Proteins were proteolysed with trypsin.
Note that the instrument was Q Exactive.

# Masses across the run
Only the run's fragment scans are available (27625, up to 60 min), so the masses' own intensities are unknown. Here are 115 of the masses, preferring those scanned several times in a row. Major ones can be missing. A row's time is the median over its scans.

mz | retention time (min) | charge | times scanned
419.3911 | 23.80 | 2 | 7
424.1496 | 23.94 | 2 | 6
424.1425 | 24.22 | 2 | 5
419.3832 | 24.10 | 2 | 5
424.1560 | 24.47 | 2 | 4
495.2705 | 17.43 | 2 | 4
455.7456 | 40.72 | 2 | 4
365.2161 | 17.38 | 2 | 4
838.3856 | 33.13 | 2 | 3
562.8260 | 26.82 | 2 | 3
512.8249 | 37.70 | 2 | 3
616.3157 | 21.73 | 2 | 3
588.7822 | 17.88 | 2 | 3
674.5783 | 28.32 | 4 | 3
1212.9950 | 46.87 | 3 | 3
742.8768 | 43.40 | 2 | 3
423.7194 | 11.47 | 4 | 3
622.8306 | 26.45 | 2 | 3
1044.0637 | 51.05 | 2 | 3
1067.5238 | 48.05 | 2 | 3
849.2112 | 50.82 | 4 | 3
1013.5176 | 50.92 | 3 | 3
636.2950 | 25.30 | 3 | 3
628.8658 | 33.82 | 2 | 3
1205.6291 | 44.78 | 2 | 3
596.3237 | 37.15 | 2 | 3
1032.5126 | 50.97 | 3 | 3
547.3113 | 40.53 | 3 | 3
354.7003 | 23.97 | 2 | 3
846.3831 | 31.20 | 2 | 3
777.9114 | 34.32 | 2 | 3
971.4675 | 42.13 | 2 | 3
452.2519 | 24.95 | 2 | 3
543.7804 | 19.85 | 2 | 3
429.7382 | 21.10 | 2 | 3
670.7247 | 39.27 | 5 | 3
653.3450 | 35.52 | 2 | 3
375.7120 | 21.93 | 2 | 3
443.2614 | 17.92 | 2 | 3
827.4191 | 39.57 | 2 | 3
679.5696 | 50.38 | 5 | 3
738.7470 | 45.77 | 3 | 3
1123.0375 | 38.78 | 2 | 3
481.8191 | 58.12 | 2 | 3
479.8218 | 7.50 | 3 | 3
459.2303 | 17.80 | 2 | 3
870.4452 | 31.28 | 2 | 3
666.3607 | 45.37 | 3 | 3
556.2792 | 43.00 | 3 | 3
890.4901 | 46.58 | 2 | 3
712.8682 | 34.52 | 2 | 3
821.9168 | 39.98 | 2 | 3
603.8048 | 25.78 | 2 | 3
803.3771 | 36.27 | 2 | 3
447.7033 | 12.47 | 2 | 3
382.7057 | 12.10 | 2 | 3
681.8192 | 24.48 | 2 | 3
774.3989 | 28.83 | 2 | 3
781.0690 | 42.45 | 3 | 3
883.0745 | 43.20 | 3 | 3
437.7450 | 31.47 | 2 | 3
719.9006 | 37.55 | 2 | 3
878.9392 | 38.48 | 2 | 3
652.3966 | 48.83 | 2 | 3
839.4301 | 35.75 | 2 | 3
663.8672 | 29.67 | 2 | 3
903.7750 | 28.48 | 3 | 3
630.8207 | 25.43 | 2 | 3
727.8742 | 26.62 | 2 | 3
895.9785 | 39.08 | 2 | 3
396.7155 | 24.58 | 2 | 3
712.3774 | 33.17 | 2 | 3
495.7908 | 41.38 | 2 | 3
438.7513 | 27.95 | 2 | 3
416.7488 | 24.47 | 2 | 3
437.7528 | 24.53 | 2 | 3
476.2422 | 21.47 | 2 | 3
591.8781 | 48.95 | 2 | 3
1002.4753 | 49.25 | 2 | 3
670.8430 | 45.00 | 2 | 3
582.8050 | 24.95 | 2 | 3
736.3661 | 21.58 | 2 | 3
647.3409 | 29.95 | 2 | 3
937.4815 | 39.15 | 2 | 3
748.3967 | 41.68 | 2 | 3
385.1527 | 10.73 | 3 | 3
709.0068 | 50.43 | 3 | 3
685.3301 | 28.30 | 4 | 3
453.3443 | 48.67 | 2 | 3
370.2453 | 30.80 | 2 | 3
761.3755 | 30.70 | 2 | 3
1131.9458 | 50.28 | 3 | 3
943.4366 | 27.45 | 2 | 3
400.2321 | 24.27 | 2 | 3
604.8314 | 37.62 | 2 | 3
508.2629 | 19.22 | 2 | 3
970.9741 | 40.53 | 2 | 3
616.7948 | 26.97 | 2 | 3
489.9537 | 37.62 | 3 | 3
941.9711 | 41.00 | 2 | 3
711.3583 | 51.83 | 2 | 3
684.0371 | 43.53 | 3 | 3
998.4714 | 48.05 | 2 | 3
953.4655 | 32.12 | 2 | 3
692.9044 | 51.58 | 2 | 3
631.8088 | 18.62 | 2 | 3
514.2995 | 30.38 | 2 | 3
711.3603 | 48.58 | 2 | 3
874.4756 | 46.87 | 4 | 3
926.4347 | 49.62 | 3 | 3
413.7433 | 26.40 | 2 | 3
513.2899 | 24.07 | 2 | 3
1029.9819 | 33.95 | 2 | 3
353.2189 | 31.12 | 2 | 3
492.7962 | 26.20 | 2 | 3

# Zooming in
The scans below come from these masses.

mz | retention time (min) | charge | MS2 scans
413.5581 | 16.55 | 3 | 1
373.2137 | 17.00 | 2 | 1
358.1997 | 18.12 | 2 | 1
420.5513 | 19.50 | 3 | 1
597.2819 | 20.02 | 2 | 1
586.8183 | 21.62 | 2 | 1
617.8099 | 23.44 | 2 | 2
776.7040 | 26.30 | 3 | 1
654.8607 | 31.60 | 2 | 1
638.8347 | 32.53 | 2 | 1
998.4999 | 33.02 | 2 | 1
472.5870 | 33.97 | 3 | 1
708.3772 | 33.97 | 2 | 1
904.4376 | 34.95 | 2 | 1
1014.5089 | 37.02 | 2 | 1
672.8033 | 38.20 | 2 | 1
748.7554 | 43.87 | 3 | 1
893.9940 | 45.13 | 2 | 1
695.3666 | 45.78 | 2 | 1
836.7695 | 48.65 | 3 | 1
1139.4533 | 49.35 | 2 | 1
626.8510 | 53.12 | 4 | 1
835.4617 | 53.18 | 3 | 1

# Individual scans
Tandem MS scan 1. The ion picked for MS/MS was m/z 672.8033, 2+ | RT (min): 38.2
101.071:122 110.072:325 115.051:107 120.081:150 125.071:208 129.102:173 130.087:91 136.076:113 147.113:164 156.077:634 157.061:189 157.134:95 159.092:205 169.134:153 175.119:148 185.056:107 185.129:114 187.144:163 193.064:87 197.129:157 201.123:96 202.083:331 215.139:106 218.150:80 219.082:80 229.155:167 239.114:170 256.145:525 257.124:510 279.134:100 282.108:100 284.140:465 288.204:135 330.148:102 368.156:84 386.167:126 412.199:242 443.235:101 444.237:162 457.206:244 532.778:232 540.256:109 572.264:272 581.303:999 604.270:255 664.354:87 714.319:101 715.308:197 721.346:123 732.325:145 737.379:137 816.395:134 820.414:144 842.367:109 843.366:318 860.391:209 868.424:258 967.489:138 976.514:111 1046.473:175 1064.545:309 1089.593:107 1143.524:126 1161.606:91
Explained peaks: y1 = 156.077, y2 = 257.124, b2 = 202.083, imm(H) = 110.072, y7-NH3 = 843.366, y9++ = 572.264, y5 = 604.270, y4 = 457.206, int(PWQ) = 412.199, y7 = 860.391, imm(W) = 159.092, y6-NH3 = 715.308, y8 = 1046.473, y2-H2O = 239.114, imm(F) = 120.081, y6 = 732.325, y3 = 386.167, y9 = 1143.524, imm(Q) = 101.071, int(PWQQ) = 540.256, b2-NH3 = 185.056, y6-H2O = 714.319, b3-NH3 = 282.108, y3-H2O = 368.156
Proposed peptide: SNPWQQFAETH
Reliability: very strong

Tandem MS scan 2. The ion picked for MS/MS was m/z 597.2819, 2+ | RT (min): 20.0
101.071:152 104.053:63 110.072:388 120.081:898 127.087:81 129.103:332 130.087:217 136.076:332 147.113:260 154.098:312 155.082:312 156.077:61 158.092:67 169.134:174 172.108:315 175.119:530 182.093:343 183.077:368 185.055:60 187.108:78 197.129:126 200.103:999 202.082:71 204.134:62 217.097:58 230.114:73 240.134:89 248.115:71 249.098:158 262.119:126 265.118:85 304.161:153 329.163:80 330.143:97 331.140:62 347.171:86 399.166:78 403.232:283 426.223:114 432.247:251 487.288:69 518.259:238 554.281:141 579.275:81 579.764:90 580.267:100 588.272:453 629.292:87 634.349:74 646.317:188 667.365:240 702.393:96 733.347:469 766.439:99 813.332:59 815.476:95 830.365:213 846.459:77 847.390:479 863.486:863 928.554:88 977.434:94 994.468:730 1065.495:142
Explained peaks: b2 = 200.103, imm(F) = 120.081, y8 = 994.468, y1 = 175.119, y7 = 847.390, y6 = 733.347, precursor-H2O++ = 588.272, b2-NH3 = 183.077, b2-H2O = 182.093, a2 = 172.108, y3 = 403.232, y4 = 518.259, y7-NH3 = 830.365, y5 = 646.317, y2 = 304.161, a1 = 101.071, y9 = 1065.495, int(FN) = 262.119, b3-NH3 = 330.143, y8-NH3 = 977.434, y5-NH3 = 629.292, b3 = 347.171, b3-H2O = 329.163, int(NS) = 202.082, y1-NH3 = 158.092
Proposed peptide: QAFNSQDVER
Reliability: very strong
Probably mixed in: AQMPVLQHNR [z=2] - y3 = 426.223, y4 = 554.281, y5 = 667.365, y7 = 863.486

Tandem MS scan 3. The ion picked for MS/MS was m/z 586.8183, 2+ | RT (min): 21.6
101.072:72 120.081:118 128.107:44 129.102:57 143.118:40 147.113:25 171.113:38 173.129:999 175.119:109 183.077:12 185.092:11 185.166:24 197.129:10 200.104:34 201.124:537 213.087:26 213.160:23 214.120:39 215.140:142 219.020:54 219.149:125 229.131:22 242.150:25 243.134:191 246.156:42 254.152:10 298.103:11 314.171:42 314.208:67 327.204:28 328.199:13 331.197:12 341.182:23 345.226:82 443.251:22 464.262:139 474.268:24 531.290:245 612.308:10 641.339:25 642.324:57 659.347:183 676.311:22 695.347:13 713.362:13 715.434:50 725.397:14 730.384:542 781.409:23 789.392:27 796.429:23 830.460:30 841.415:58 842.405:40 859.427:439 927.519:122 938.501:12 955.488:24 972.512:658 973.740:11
Explained peaks: a2 = 173.129, y9 = 972.512, y7 = 730.384, b2 = 201.124, y8 = 859.427, y5 = 531.290, int(LE) = 243.134, y6 = 659.347, int(LE-CO) = 215.140, y1 = 175.119, y3 = 345.226, imm(Q) = 101.072, b3 = 314.208, y8-H2O = 841.415, y6-NH3 = 642.324, int(LEA) = 314.171, y2 = 246.156, y8-NH3 = 842.405, int(VA-CO) = 143.118, int(VA) = 171.113, int(AQ) = 200.104, y6-H2O = 641.339, y9-NH3 = 955.488, int(VL-CO) = 185.166, y4 = 474.268, int(VL) = 213.160, b4 = 443.251, y2-NH3 = 229.131, y3-NH3 = 328.199, y7-NH3 = 713.362
Proposed peptide: TVLEAQGEVAR
Reliability: very strong

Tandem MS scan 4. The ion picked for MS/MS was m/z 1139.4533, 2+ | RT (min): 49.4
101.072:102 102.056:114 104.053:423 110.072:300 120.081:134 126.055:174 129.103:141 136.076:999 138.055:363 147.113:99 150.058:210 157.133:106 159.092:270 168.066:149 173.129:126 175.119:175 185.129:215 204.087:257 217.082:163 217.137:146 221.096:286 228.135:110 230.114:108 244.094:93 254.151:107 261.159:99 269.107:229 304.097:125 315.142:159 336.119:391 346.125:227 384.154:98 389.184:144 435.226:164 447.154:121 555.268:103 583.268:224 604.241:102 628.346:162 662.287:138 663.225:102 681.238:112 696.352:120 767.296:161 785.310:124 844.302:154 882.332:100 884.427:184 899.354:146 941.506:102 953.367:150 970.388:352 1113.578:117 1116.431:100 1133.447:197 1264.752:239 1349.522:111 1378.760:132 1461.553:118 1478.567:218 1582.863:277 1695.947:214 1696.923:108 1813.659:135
Explained peaks: imm(Y) = 136.076, imm(M) = 104.053, int(YGD) = 336.119, b10 = 970.388, y2 = 221.096, int(SEE) = 346.125, b14 = 1478.567, y1 = 150.058, b11 = 1133.447, b8-H2O = 767.296, b10-NH3 = 953.367, b9 = 899.354, b17 = 1813.659, int(GDM) = 304.097, b8 = 785.310, b14-NH3 = 1461.553, imm(E) = 102.056, b13 = 1349.522, a3 = 230.114, b7-H2O = 604.241, a2 = 101.072, b11-NH3 = 1116.431, b9-NH3 = 882.332, b5-H2O = 384.154, int(GEG) = 244.094
Proposed peptide: AGEGSYGYNAYSEEYGDMIAM
Reliability: strong

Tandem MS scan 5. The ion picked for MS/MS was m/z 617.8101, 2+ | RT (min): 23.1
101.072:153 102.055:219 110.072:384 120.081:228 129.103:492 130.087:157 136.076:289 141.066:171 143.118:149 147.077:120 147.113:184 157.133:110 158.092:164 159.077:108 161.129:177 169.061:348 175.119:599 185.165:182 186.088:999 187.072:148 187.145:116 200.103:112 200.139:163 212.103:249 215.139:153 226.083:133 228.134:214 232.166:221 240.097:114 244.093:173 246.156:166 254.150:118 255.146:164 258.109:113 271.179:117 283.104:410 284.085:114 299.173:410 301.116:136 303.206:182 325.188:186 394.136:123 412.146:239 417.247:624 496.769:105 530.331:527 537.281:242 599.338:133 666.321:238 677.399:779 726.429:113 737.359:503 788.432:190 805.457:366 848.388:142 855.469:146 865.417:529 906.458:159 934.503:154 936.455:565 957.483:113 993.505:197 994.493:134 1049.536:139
Explained peaks: b2 = 186.088, y1 = 175.119, y8 = 936.455, y7 = 865.417, y6 = 737.359, b3 = 299.173, b2-NH3 = 169.061, imm(Y) = 136.076, y4 = 537.281, y5 = 666.321, imm(E) = 102.055, a2 = 158.092, imm(Q) = 101.072, y7-NH3 = 848.388, y9 = 1049.536, a3 = 271.179
Proposed peptide: ANLAQAEAQYR
Reliability: strong

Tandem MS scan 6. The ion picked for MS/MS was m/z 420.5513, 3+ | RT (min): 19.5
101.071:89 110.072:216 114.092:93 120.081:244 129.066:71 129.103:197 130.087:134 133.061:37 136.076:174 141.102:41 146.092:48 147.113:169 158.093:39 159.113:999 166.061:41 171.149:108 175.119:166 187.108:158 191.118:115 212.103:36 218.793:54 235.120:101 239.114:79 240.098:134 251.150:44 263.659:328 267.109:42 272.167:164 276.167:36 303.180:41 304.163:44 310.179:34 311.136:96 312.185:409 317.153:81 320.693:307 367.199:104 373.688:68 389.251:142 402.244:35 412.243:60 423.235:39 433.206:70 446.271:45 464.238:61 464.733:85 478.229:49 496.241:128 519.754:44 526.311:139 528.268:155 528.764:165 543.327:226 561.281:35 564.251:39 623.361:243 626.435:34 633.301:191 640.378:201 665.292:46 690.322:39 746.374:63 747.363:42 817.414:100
Explained peaks: a2 = 159.113, imm(H) = 110.072, y1-H2O = 129.103, y5 = 633.301, imm(Y) = 136.076, y1 = 147.113, y9-NH3++ = 528.764, b2 = 187.108, y9-H2O++ = 528.268, y1-NH3 = 130.087, y4 = 496.241, y3 = 367.199, y7 = 817.414, imm(Q) = 101.071, y8-NH3++ = 464.733, y5++ = 317.153, int(HE-CO) = 239.114, y6 = 746.374, y8-H2O++ = 464.238, y4-H2O = 478.229, int(IH) = 251.150, int(HE) = 267.109, y2 = 310.179
Proposed peptide: SVQQAIHEGYK
Reliability: very strong

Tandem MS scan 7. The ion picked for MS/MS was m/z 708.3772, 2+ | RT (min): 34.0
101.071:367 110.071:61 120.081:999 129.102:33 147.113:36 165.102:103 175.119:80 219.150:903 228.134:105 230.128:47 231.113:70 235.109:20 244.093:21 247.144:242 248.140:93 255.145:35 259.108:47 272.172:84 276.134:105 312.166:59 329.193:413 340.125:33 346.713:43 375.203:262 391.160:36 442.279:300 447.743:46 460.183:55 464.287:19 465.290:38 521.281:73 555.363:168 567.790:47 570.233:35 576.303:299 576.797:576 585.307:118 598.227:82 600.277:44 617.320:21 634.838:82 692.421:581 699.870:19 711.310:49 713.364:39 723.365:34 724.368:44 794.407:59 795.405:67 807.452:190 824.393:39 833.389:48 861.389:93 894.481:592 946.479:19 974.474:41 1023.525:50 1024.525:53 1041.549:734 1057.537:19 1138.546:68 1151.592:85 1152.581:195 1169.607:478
Explained peaks: imm(F) = 120.081, a2 = 219.150, y9 = 1041.549, y8 = 894.481, y6 = 692.421, y10-NH3++ = 576.797, y10 = 1169.607, y3 = 329.193, imm(Q) = 101.071, y4 = 442.279, y10-H2O++ = 576.303, b3 = 375.203, b2 = 247.144, y10-NH3 = 1152.581, y7 = 807.452, y5 = 555.363, y10++ = 585.307, int(QF) = 276.134, int(VQ) = 228.134, int(QF-CO) = 248.140, b7 = 861.389, y10-H2O = 1151.592, y2 = 272.172, y11++ = 634.838, y1 = 175.119, y9++ = 521.281, imm(H) = 110.071, y3-NH3 = 312.166, y9-NH3 = 1024.525, a7 = 833.389, y8++ = 447.743, y6++ = 346.713, b8 = 974.474, y2-NH3 = 255.145, int(SDH) = 340.125, int(FS) = 235.109, a8 = 946.479
Proposed peptide: FVQFSDHIIGPR
Reliability: very strong

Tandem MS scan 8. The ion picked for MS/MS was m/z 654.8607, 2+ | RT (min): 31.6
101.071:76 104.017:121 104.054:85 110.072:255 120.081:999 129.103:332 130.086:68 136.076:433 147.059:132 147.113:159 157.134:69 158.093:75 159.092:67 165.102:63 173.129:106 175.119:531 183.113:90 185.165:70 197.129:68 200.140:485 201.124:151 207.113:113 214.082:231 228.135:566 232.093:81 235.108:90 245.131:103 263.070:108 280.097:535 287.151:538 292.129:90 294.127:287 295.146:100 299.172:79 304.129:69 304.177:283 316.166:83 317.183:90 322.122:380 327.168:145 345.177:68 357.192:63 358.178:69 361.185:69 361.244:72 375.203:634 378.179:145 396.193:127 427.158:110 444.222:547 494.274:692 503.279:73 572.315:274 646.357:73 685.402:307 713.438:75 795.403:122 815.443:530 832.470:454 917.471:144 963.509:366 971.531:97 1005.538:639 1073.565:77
Explained peaks: imm(F) = 120.081, y4 = 494.274, y9 = 1005.538, b2-NH3 = 287.151, y1 = 175.119, b7 = 815.443, imm(Y) = 136.076, b2 = 304.177, y10-H2O++ = 572.315, y3-NH3 = 378.179, y7 = 795.403, b9 = 971.531, y1-NH3 = 158.093, y9++ = 503.279
Proposed peptide: FRPLSVDVGYR
Reliability: very strong

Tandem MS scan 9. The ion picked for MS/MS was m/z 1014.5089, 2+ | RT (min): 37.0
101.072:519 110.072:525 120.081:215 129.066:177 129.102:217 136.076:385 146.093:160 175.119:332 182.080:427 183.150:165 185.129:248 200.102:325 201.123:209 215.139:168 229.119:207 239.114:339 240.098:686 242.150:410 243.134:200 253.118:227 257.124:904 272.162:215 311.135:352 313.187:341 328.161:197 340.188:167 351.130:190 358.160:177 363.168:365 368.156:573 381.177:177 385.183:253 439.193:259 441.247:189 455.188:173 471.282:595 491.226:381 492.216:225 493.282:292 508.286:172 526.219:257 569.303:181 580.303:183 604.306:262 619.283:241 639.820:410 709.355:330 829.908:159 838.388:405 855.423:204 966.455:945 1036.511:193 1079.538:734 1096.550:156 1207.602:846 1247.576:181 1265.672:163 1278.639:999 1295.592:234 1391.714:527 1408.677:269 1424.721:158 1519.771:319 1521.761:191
Explained peaks: b11 = 1278.639, b8 = 966.455, int(QQ) = 257.124, b10 = 1207.602, b9 = 1079.538, b12 = 1391.714, imm(H) = 110.072, imm(Q) = 101.072, y1 = 182.080, int(QL) = 242.150, b11++ = 639.820, b7 = 838.388, imm(Y) = 136.076, y4-H2O = 491.226, y3-H2O = 363.168, int(LQA) = 313.187, b6 = 709.355, int(QA) = 200.102, b13 = 1519.771, b4 = 493.282, b10++ = 604.306, int(QQQ) = 385.183, int(AL) = 185.129, y2 = 253.118, y4-NH3 = 492.216, b2 = 243.134, int(QQA) = 328.161, int(QLQA) = 441.247, b5 = 580.303, y3 = 381.177, a2 = 215.139
Proposed peptide: IELHSEEQLQALQQQAY
Reliability: very strong

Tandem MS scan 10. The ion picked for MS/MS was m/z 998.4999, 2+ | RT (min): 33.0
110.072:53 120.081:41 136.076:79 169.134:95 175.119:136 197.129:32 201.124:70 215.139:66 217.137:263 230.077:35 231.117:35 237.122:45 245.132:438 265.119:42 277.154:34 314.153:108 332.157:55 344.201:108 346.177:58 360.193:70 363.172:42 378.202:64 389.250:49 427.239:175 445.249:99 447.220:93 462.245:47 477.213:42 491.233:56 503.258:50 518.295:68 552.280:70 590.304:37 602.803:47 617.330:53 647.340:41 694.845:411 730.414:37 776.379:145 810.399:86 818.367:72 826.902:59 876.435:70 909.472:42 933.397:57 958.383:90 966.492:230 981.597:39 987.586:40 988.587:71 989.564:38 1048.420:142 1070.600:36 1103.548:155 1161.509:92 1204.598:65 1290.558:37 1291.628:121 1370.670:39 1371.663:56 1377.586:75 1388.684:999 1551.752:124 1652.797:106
Explained peaks: y12 = 1388.684, b2 = 245.132, y12++ = 694.845, a2 = 217.137, y8 = 966.492, b4-H2O = 427.239, y9 = 1103.548, y13++ = 776.379, y1 = 175.119, y13 = 1551.752, y11 = 1291.628, b3 = 344.201, y14 = 1652.797, b4 = 445.249, y6 = 810.399, imm(Y) = 136.076, int(VT) = 201.124, y15++ = 876.435, y9++ = 552.280, y4 = 518.295, int(TI) = 215.139, y10 = 1204.598, y14++ = 826.902, y12-NH3 = 1371.663, imm(H) = 110.072, y3 = 389.250, y10++ = 602.803, int(TY-CO) = 237.122, y7 = 909.472, int(TY) = 265.119, y5 = 647.340, y12-H2O = 1370.670, b5-H2O = 590.304, int(MV) = 231.117, int(TI-H2O) = 197.129
Proposed peptide: IMVTYPSTHGVYEETIR
Reliability: very strong

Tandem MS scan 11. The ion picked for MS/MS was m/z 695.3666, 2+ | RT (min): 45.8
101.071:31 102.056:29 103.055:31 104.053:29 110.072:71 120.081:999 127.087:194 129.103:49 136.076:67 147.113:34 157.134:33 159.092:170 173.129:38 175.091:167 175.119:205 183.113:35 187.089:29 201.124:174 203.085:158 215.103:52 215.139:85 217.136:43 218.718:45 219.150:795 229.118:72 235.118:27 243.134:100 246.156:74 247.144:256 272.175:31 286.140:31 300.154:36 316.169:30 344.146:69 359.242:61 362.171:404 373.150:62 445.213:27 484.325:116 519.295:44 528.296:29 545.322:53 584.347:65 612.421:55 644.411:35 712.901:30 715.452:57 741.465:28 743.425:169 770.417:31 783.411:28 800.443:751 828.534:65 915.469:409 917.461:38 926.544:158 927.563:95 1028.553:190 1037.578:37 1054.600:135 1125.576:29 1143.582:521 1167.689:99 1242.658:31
Explained peaks: imm(F) = 120.081, a2 = 219.150, y7 = 800.443, y10 = 1143.582, y8 = 915.469, b3 = 362.171, b2 = 247.144, y1 = 175.119, y9 = 1028.553, int(DL-CO) = 201.124, imm(W) = 159.092, y6 = 743.425, y2 = 246.156, int(DL) = 229.118, int(DLD) = 344.146, y3 = 359.242, y4 = 545.322, int(VD) = 215.103, y11 = 1242.658, int(LDG) = 286.140, y10-H2O = 1125.576, y4-NH3 = 528.296, y7-NH3 = 783.411
Proposed peptide: FVDLDGPTWLAR
Reliability: very strong

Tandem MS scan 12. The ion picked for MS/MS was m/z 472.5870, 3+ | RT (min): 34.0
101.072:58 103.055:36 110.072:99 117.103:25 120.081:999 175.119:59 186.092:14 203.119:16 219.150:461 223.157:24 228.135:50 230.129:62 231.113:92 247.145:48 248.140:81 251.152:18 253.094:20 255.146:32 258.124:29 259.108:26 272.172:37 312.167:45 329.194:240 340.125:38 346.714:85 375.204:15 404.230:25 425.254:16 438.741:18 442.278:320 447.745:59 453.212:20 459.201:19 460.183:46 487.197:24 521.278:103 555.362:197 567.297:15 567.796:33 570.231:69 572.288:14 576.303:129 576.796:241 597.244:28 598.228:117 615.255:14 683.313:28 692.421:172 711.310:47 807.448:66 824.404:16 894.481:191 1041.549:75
Same neutral mass as scan 7, in a different charge state and at about the same time. Shared peaks include that scan's y5, y6, y6++, y7, y8, y8++, y9 and y9++.
Explained peaks: imm(F) = 120.081, a2 = 219.150, y4 = 442.278, y10-NH3++ = 576.796, y3 = 329.194, y5 = 555.362, y8 = 894.481, y6 = 692.421, y10-H2O++ = 576.303, y9++ = 521.278, imm(H) = 110.072, y6++ = 346.714, y9 = 1041.549, y7 = 807.448, y1 = 175.119, y8++ = 447.745, imm(Q) = 101.072, int(VQ) = 228.135, b2 = 247.145, y3-NH3 = 312.167, int(SDH) = 340.125, y2 = 272.172, y2-NH3 = 255.146, y7++ = 404.230, int(FSDH) = 487.197, int(HI-CO) = 223.157, int(DH) = 253.094, int(SDHI) = 453.212, int(HI) = 251.152, y8-H2O++ = 438.741, y4-NH3 = 425.254, b3 = 375.204
Proposed peptide: FVQFSDHIIGPR
Reliability: very strong

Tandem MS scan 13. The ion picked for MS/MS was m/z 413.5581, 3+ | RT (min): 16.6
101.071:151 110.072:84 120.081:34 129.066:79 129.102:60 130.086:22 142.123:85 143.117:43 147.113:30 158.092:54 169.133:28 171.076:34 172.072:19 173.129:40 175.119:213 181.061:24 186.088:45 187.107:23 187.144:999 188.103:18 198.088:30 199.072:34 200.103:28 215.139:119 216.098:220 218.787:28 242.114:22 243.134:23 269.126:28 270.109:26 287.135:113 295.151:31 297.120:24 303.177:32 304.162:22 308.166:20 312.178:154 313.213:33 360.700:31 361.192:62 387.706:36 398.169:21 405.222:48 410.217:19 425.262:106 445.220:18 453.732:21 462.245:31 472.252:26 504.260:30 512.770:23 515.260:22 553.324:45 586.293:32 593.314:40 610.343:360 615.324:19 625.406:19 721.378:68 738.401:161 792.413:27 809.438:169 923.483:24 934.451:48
Explained peaks: a2 = 187.144, y5 = 610.343, int(TN) = 216.098, y1 = 175.119, y7 = 809.438, y6 = 738.401, y2 = 312.178, imm(Q) = 101.071, b2 = 215.139, int(TNA) = 287.135, y3 = 425.262, imm(H) = 110.072, y6-NH3 = 721.378, y6-NH3++ = 361.192, y1-NH3 = 158.092, y7++ = 405.222, y4 = 553.324, int(NA) = 186.088, y5-NH3 = 593.314, y8++ = 462.245, y2-NH3 = 295.151, int(TN-H2O) = 198.088, y9-NH3++ = 504.260, int(AQ) = 200.103, int(TNA-H2O) = 269.126, y7-NH3 = 792.413, y8 = 923.483, y9++ = 512.770, y8-NH3++ = 453.732, int(TN-CO) = 188.103
Proposed peptide: TITNAQGQIHR
Reliability: very strong

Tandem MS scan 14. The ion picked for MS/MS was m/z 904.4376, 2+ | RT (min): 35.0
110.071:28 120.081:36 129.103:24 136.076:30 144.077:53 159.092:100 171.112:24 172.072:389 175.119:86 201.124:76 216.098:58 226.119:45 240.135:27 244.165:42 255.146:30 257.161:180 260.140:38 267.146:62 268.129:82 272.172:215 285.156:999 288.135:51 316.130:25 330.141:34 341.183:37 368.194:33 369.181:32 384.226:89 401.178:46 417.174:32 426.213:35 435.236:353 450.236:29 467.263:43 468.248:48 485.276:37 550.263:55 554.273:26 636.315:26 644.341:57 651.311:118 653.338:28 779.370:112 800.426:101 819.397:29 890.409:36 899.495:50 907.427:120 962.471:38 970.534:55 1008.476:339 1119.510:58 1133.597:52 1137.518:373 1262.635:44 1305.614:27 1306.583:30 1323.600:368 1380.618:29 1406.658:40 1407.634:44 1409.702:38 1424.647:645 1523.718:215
Explained peaks: b3 = 285.156, y11 = 1424.647, b2 = 172.072, y9 = 1137.518, y10 = 1323.600, y3 = 435.236, y8 = 1008.476, y12 = 1523.718, y2 = 272.172, a3 = 257.161, y7 = 907.427, y5 = 651.311, y6 = 779.370, imm(W) = 159.092, b4 = 384.226, y1 = 175.119, b3-NH3 = 268.129, int(VT) = 201.124, b3-H2O = 267.146, y9-H2O = 1119.510, y4 = 550.263, a2 = 144.077, int(TW) = 288.135, b5-NH3 = 468.248, b5-H2O = 467.263, int(TW-CO) = 260.140, b5 = 485.276, y7-NH3 = 890.409, int(TWE) = 417.174, imm(Y) = 136.076, y10-NH3 = 1306.583, y2-NH3 = 255.146, b6-H2O = 653.338, int(WE) = 316.130, int(GL) = 171.112
Proposed peptide: NGLVTWETQQTDYPR
Reliability: very strong

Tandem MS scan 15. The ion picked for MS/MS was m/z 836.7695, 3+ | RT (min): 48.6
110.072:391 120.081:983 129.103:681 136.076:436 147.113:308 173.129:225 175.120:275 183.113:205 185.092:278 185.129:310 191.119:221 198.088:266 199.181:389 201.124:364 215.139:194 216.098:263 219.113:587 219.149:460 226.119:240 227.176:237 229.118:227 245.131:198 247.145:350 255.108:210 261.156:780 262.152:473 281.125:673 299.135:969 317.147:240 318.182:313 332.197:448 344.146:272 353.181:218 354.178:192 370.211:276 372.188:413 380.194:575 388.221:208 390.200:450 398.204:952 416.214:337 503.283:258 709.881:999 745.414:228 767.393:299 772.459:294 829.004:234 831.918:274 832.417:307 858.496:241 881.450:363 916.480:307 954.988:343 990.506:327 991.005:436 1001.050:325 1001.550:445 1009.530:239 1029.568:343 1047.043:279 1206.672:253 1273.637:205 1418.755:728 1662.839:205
Explained peaks: y12++ = 709.881, imm(F) = 120.081, b4-H2O = 299.135, b5-H2O = 398.204, y2 = 261.156, y12 = 1418.755, y1-H2O = 129.103, int(AF) = 219.113, int(FV-CO) = 219.149, y3 = 390.200, int(IAF) = 332.197, y17++ iso1 = 991.005, imm(Y) = 136.076, y3-H2O = 372.188, int(LI-CO) = 199.181, int(TV) = 201.124, y15++ = 881.450, int(FV) = 247.145, y16++ = 954.988, b5 = 416.214, y17++ = 990.506, int(AFV) = 318.182, int(IA) = 185.129, y1 = 147.113, y14++ iso1 = 832.417, y13++ = 767.393, y18++ = 1047.043, y14++ = 831.918, int(VED) = 344.146, b3-H2O = 198.088, b3 = 216.098, y4 = 503.283, y10 = 1206.672, y7 = 858.496, b4 = 317.147, int(LI) = 227.176, y6 = 745.414, int(VE) = 229.118, int(TV-CO) = 173.129, int(AF-CO) = 191.119, a5 = 388.221, int(TV-H2O) = 183.113, y14 = 1662.839
Proposed peptide: GGTTVIAFVEDPDGYKIELIENK
Reliability: very strong

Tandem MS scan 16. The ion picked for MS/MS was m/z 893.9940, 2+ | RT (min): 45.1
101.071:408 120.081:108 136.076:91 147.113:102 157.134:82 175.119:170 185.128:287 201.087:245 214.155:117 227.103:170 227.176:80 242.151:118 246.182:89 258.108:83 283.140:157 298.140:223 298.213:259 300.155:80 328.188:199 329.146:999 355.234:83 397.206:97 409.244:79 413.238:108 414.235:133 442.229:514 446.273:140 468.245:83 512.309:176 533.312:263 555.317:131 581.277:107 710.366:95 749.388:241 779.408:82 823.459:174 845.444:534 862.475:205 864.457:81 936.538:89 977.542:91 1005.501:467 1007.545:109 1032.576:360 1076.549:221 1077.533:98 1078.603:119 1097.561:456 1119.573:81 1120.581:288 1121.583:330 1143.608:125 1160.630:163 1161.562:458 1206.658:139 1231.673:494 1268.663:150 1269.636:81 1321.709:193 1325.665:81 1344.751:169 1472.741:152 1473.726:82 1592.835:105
Explained peaks: b3 = 329.146, y8-NH3 = 845.444, b4 = 442.229, y12 = 1231.673, imm(Q) = 101.071, y10 = 1032.576, y5 = 533.312, int(LIA) = 298.213, b2 = 201.087, y7 = 749.388, y8 = 862.475, y13 = 1344.751, y11 = 1160.630, a4 = 414.235, b5 = 555.317, y11-NH3 = 1143.608, y1 = 147.113, y2 = 246.182, int(QLI) = 355.234
Proposed peptide: AEQLIAQGIITDGMVVK at M+1
Reliability: very strong

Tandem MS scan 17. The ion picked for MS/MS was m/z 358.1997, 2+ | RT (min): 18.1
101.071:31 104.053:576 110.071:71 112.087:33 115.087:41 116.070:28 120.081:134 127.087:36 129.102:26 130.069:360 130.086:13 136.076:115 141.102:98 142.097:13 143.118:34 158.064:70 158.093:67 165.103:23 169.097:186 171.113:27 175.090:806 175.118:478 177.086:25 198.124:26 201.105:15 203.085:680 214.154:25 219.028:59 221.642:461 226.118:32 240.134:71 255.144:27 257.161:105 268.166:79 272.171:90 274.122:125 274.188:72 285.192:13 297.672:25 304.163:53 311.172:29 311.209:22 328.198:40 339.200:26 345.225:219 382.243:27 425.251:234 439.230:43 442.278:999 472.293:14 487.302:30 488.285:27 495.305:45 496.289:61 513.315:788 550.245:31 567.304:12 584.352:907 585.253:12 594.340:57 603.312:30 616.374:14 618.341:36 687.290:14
Explained peaks: y4 = 442.278, y6 = 584.352, a2 = 175.090, y5 = 513.315, b2 = 203.085, imm(M) = 104.053, y1 = 175.118, y4++ = 221.642, y4-NH3 = 425.251, y3 = 345.225, int(AP) = 169.097, b3 = 274.122, y5++ = 257.161, int(AP-CO) = 141.102, int(PAV) = 268.166, y2 = 274.188, int(AAP) = 240.134, y1-NH3 = 158.093, y5-NH3 = 496.289, y3-NH3 = 328.198, int(AV-CO) = 143.118, imm(R-NH3) = 112.087, int(AAPA) = 311.172, int(AV) = 171.113
Proposed peptide: MAAPAVR
Reliability: very strong

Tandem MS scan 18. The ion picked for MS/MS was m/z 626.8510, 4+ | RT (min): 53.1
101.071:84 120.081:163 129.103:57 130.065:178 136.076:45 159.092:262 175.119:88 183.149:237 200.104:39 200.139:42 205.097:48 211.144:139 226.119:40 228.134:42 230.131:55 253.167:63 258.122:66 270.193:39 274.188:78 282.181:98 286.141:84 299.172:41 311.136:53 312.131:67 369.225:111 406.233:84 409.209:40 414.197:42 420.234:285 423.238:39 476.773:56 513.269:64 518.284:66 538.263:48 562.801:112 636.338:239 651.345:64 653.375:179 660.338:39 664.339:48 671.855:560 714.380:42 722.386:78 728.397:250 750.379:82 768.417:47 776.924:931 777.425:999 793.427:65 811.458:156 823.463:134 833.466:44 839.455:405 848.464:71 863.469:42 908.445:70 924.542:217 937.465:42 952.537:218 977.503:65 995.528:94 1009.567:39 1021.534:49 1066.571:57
Explained peaks: b20+++ = 777.425, y13++ = 776.924, y11++ = 671.855, b7 = 839.455, b7++ = 420.234, imm(W) = 159.092, y12++ = 728.397, y10++ = 636.338, int(LP-CO) = 183.149, b8 = 952.537, a8 = 924.542, b6 = 653.375, imm(F) = 120.081, a7 = 811.458, int(LP) = 211.144, y9++ = 562.801, y3 = 369.225, int(PLA) = 282.181, y1 = 175.119, imm(Q) = 101.071, int(GLD) = 286.141, y13+++ = 518.284, b2-NH3 = 253.167, b8++ = 476.773, int(FG) = 205.097, y13-NH3++ = 768.417, b15++ = 833.466, y7-NH3 = 937.465, int(PQ) = 226.119, b2 = 270.193
Proposed peptide: LRPQTGWLPLAFGLDWQRPPR
Reliability: very strong

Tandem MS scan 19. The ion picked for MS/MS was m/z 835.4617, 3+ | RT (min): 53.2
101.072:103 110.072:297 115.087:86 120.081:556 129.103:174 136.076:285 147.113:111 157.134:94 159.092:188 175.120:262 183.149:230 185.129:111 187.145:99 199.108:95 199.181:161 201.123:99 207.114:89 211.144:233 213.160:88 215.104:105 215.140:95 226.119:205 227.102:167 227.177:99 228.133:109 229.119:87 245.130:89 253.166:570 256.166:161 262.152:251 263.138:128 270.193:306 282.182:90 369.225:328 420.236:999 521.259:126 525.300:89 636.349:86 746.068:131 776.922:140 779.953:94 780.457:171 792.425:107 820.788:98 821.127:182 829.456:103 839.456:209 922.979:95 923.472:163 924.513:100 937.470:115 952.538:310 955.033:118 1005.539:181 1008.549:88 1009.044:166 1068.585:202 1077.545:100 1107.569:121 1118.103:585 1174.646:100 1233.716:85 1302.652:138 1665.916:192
Same neutral mass as scan 18, in a different charge state and at about the same time. Shared peaks include scan 18's b2, b7, b7++, b8, y1, y3 and y13++.
Explained peaks: b7++ = 420.236, y19++ = 1118.103, b2-NH3 = 253.166, imm(F) = 120.081, y3 = 369.225, b8 = 952.538, b2 = 270.193, y1 = 175.120, int(LP) = 211.144, int(LP-CO) = 183.149, b7 = 839.456, int(PQ) = 226.119, b18++ = 1068.585, b15 = 1665.916, imm(W) = 159.092, y17++ = 1005.539, y13++ = 776.922, y9-NH3 = 1107.569, y16++ = 955.033, y7-NH3 = 937.470, int(LA) = 185.129, imm(Q) = 101.072, precursor-H2O+++ = 829.456, int(LD-CO) = 201.123, int(LA-CO) = 157.134, int(PLA) = 282.182, b9++ = 525.300, int(LD) = 229.119, b6-NH3 = 636.349, b11 = 1233.716
Proposed peptide: LRPQTGWLPLAFGLDWQRPPR
Reliability: very strong

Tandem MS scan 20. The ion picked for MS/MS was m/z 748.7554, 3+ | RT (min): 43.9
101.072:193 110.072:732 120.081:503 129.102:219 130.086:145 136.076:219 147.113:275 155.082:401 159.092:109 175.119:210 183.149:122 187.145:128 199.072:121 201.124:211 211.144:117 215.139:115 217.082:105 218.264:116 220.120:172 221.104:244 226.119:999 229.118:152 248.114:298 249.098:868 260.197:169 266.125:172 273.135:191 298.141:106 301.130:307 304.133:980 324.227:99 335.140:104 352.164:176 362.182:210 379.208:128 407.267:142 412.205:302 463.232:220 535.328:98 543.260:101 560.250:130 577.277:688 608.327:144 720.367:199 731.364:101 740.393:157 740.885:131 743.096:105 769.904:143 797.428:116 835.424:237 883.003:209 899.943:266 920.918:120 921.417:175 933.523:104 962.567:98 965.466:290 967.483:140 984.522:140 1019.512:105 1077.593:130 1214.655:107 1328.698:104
Explained peaks: b2-NH3 = 249.098, imm(H) = 110.072, imm(F) = 120.081, b2-H2O = 248.114, y1 = 147.113, b4-NH3 = 463.232, y1-H2O = 129.102, b3-NH3 = 362.182, y15++ = 883.003, a1 = 101.072, b2 = 266.125, y2 = 260.197, b13-H2O++ = 740.393, y1-NH3 = 130.086, y3 = 407.267, b17-NH3++ = 984.522, b13-NH3++ = 740.885, y9 = 1077.593, b3 = 379.208, b14-NH3++ = 797.428, y10 = 1214.655, y11 = 1328.698, y16++ = 933.523, int(PIL) = 324.227, y4 = 535.328, y8 = 962.567
Proposed peptide: QHITPILINHDTNLVQFLK
Reliability: very strong

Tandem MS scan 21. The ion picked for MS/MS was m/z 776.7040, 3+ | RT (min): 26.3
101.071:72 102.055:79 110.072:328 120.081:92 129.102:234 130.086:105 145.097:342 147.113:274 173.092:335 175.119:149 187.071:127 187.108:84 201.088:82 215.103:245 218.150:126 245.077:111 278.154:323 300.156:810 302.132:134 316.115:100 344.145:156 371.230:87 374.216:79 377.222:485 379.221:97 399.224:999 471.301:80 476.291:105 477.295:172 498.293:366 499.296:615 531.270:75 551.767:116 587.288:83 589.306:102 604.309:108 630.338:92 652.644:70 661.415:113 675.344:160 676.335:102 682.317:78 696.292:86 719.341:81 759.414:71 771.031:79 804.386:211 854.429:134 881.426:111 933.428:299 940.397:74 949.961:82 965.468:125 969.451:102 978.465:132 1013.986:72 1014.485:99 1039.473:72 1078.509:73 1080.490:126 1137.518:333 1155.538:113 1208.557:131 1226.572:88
Explained peaks: int(EVGL) = 399.224, a2 = 145.097, b2 = 173.092, y9-H2O = 1137.518, imm(H) = 110.072, y1 = 147.113, y1-H2O = 129.102, b3 = 302.132, y7 = 854.429, y17++ = 978.465, y10-H2O = 1208.557, y2 = 218.150, b10 = 965.468, b11++ = 551.767, y9 = 1155.538, y15++ = 881.426, y1-NH3 = 130.086, y5 = 589.306, y8 = 969.451, y18++ iso1 = 1014.485, y10 = 1226.572, b7 = 696.292, b12++ = 587.288, y16++ = 949.961, y19+++ = 719.341, precursor-NH3+++ = 771.031, imm(E) = 102.055, y11++ = 682.317, y19++ = 1078.509, imm(Q) = 101.071, y18++ = 1013.986
Proposed peptide: TAEAGHEVGLHAWDHQGWQAK
Reliability: very strong

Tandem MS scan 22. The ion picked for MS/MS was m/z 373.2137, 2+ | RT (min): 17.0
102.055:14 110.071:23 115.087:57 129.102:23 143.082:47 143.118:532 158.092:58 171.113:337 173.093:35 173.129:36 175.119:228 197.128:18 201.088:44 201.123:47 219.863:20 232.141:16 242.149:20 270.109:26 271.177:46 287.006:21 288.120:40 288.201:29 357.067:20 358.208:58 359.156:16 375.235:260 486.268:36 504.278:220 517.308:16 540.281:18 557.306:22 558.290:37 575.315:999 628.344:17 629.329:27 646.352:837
Explained peaks: y5 = 575.315, y6 = 646.352, a2 = 143.118, b2 = 171.113, y3 = 375.235, y1 = 175.119, y4 = 504.278, y1-NH3 = 158.092, y3-NH3 = 358.208, int(AA-CO) = 115.087, int(AA) = 143.082, int(SL) = 201.123, y2-NH3 = 271.177, int(AE) = 201.088, int(AES) = 288.120, y5-NH3 = 558.290, y4-H2O = 486.268, int(SL-CO) = 173.129, int(AE-CO) = 173.093, y2 = 288.201, y6-NH3 = 629.329, int(AES-H2O) = 270.109, y5-H2O = 557.306, b3 = 242.149, y6-H2O = 628.344, int(AAES) = 359.156, imm(E) = 102.055
Proposed peptide: VAAESLR
Reliability: very strong

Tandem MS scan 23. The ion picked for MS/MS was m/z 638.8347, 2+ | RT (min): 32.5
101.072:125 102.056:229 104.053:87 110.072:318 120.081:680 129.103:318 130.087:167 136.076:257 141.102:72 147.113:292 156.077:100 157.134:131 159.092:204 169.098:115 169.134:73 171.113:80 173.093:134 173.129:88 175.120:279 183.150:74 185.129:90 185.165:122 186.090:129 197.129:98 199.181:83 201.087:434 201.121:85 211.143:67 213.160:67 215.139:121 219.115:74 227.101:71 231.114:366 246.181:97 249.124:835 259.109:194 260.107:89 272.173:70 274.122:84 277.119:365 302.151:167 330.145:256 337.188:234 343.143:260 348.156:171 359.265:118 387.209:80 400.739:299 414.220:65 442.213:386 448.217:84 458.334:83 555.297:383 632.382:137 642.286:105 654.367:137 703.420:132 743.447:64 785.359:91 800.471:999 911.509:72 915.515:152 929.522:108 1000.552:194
Explained peaks: y7 = 800.471, a2 = 249.124, imm(F) = 120.081, int(AE) = 201.087, int(PAC[Propionamide]V) = 442.213, int(PAC[Propionamide]VI) = 555.297, b2 = 277.119, y1-H2O = 129.103, y7++ = 400.739, y1 = 147.113, int(PAC[Propionamide]) = 343.143, b3-H2O = 330.145, a1 = 102.056, y9 = 1000.552, b2-H2O = 259.109, b3 = 348.156, y1-NH3 = 130.087, int(PAC[Propionamide]VIV) = 654.367, y5 = 632.382, int(AE-CO) = 173.093, y6 = 703.420, int(VI-CO) = 185.165, y3 = 359.265, int(PA) = 169.098, y8 = 929.522, y2 = 246.181, int(C[Propionamide]V) = 274.122, y4 = 458.334, int(C[Propionamide]VI) = 387.209, int(FA) = 219.115, y8-H2O = 911.509, int(PA-CO) = 141.102, int(VI) = 213.160
Proposed peptide: EFAEPAC[Propionamide]VIVK
Reliability: very strong

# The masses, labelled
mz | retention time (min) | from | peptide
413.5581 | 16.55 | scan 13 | TITNAQGQIHR
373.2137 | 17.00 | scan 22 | VAAESLR
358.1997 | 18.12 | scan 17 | MAAPAVR
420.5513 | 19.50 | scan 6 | SVQQAIHEGYK
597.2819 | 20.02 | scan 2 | QAFNSQDVER
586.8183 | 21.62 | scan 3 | TVLEAQGEVAR
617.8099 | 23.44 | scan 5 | ANLAQAEAQYR
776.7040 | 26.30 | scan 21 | TAEAGHEVGLHAWDHQGWQAK
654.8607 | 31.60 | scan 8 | FRPLSVDVGYR
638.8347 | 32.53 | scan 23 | EFAEPAC[Propionamide]VIVK
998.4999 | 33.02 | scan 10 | IMVTYPSTHGVYEETIR
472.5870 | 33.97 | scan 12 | FVQFSDHIIGPR
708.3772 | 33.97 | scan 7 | FVQFSDHIIGPR
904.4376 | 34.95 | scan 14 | NGLVTWETQQTDYPR
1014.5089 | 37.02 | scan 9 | IELHSEEQLQALQQQAY
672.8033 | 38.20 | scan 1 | SNPWQQFAETH
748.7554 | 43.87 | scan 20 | QHITPILINHDTNLVQFLK
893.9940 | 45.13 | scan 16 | AEQLIAQGIITDGMVVK at M+1
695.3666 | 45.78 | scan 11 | FVDLDGPTWLAR
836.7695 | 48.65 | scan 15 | GGTTVIAFVEDPDGYKIELIENK
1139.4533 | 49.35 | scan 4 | AGEGSYGYNAYSEEYGDMIAM
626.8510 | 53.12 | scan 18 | LRPQTGWLPLAFGLDWQRPPR
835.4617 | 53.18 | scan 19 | LRPQTGWLPLAFGLDWQRPPR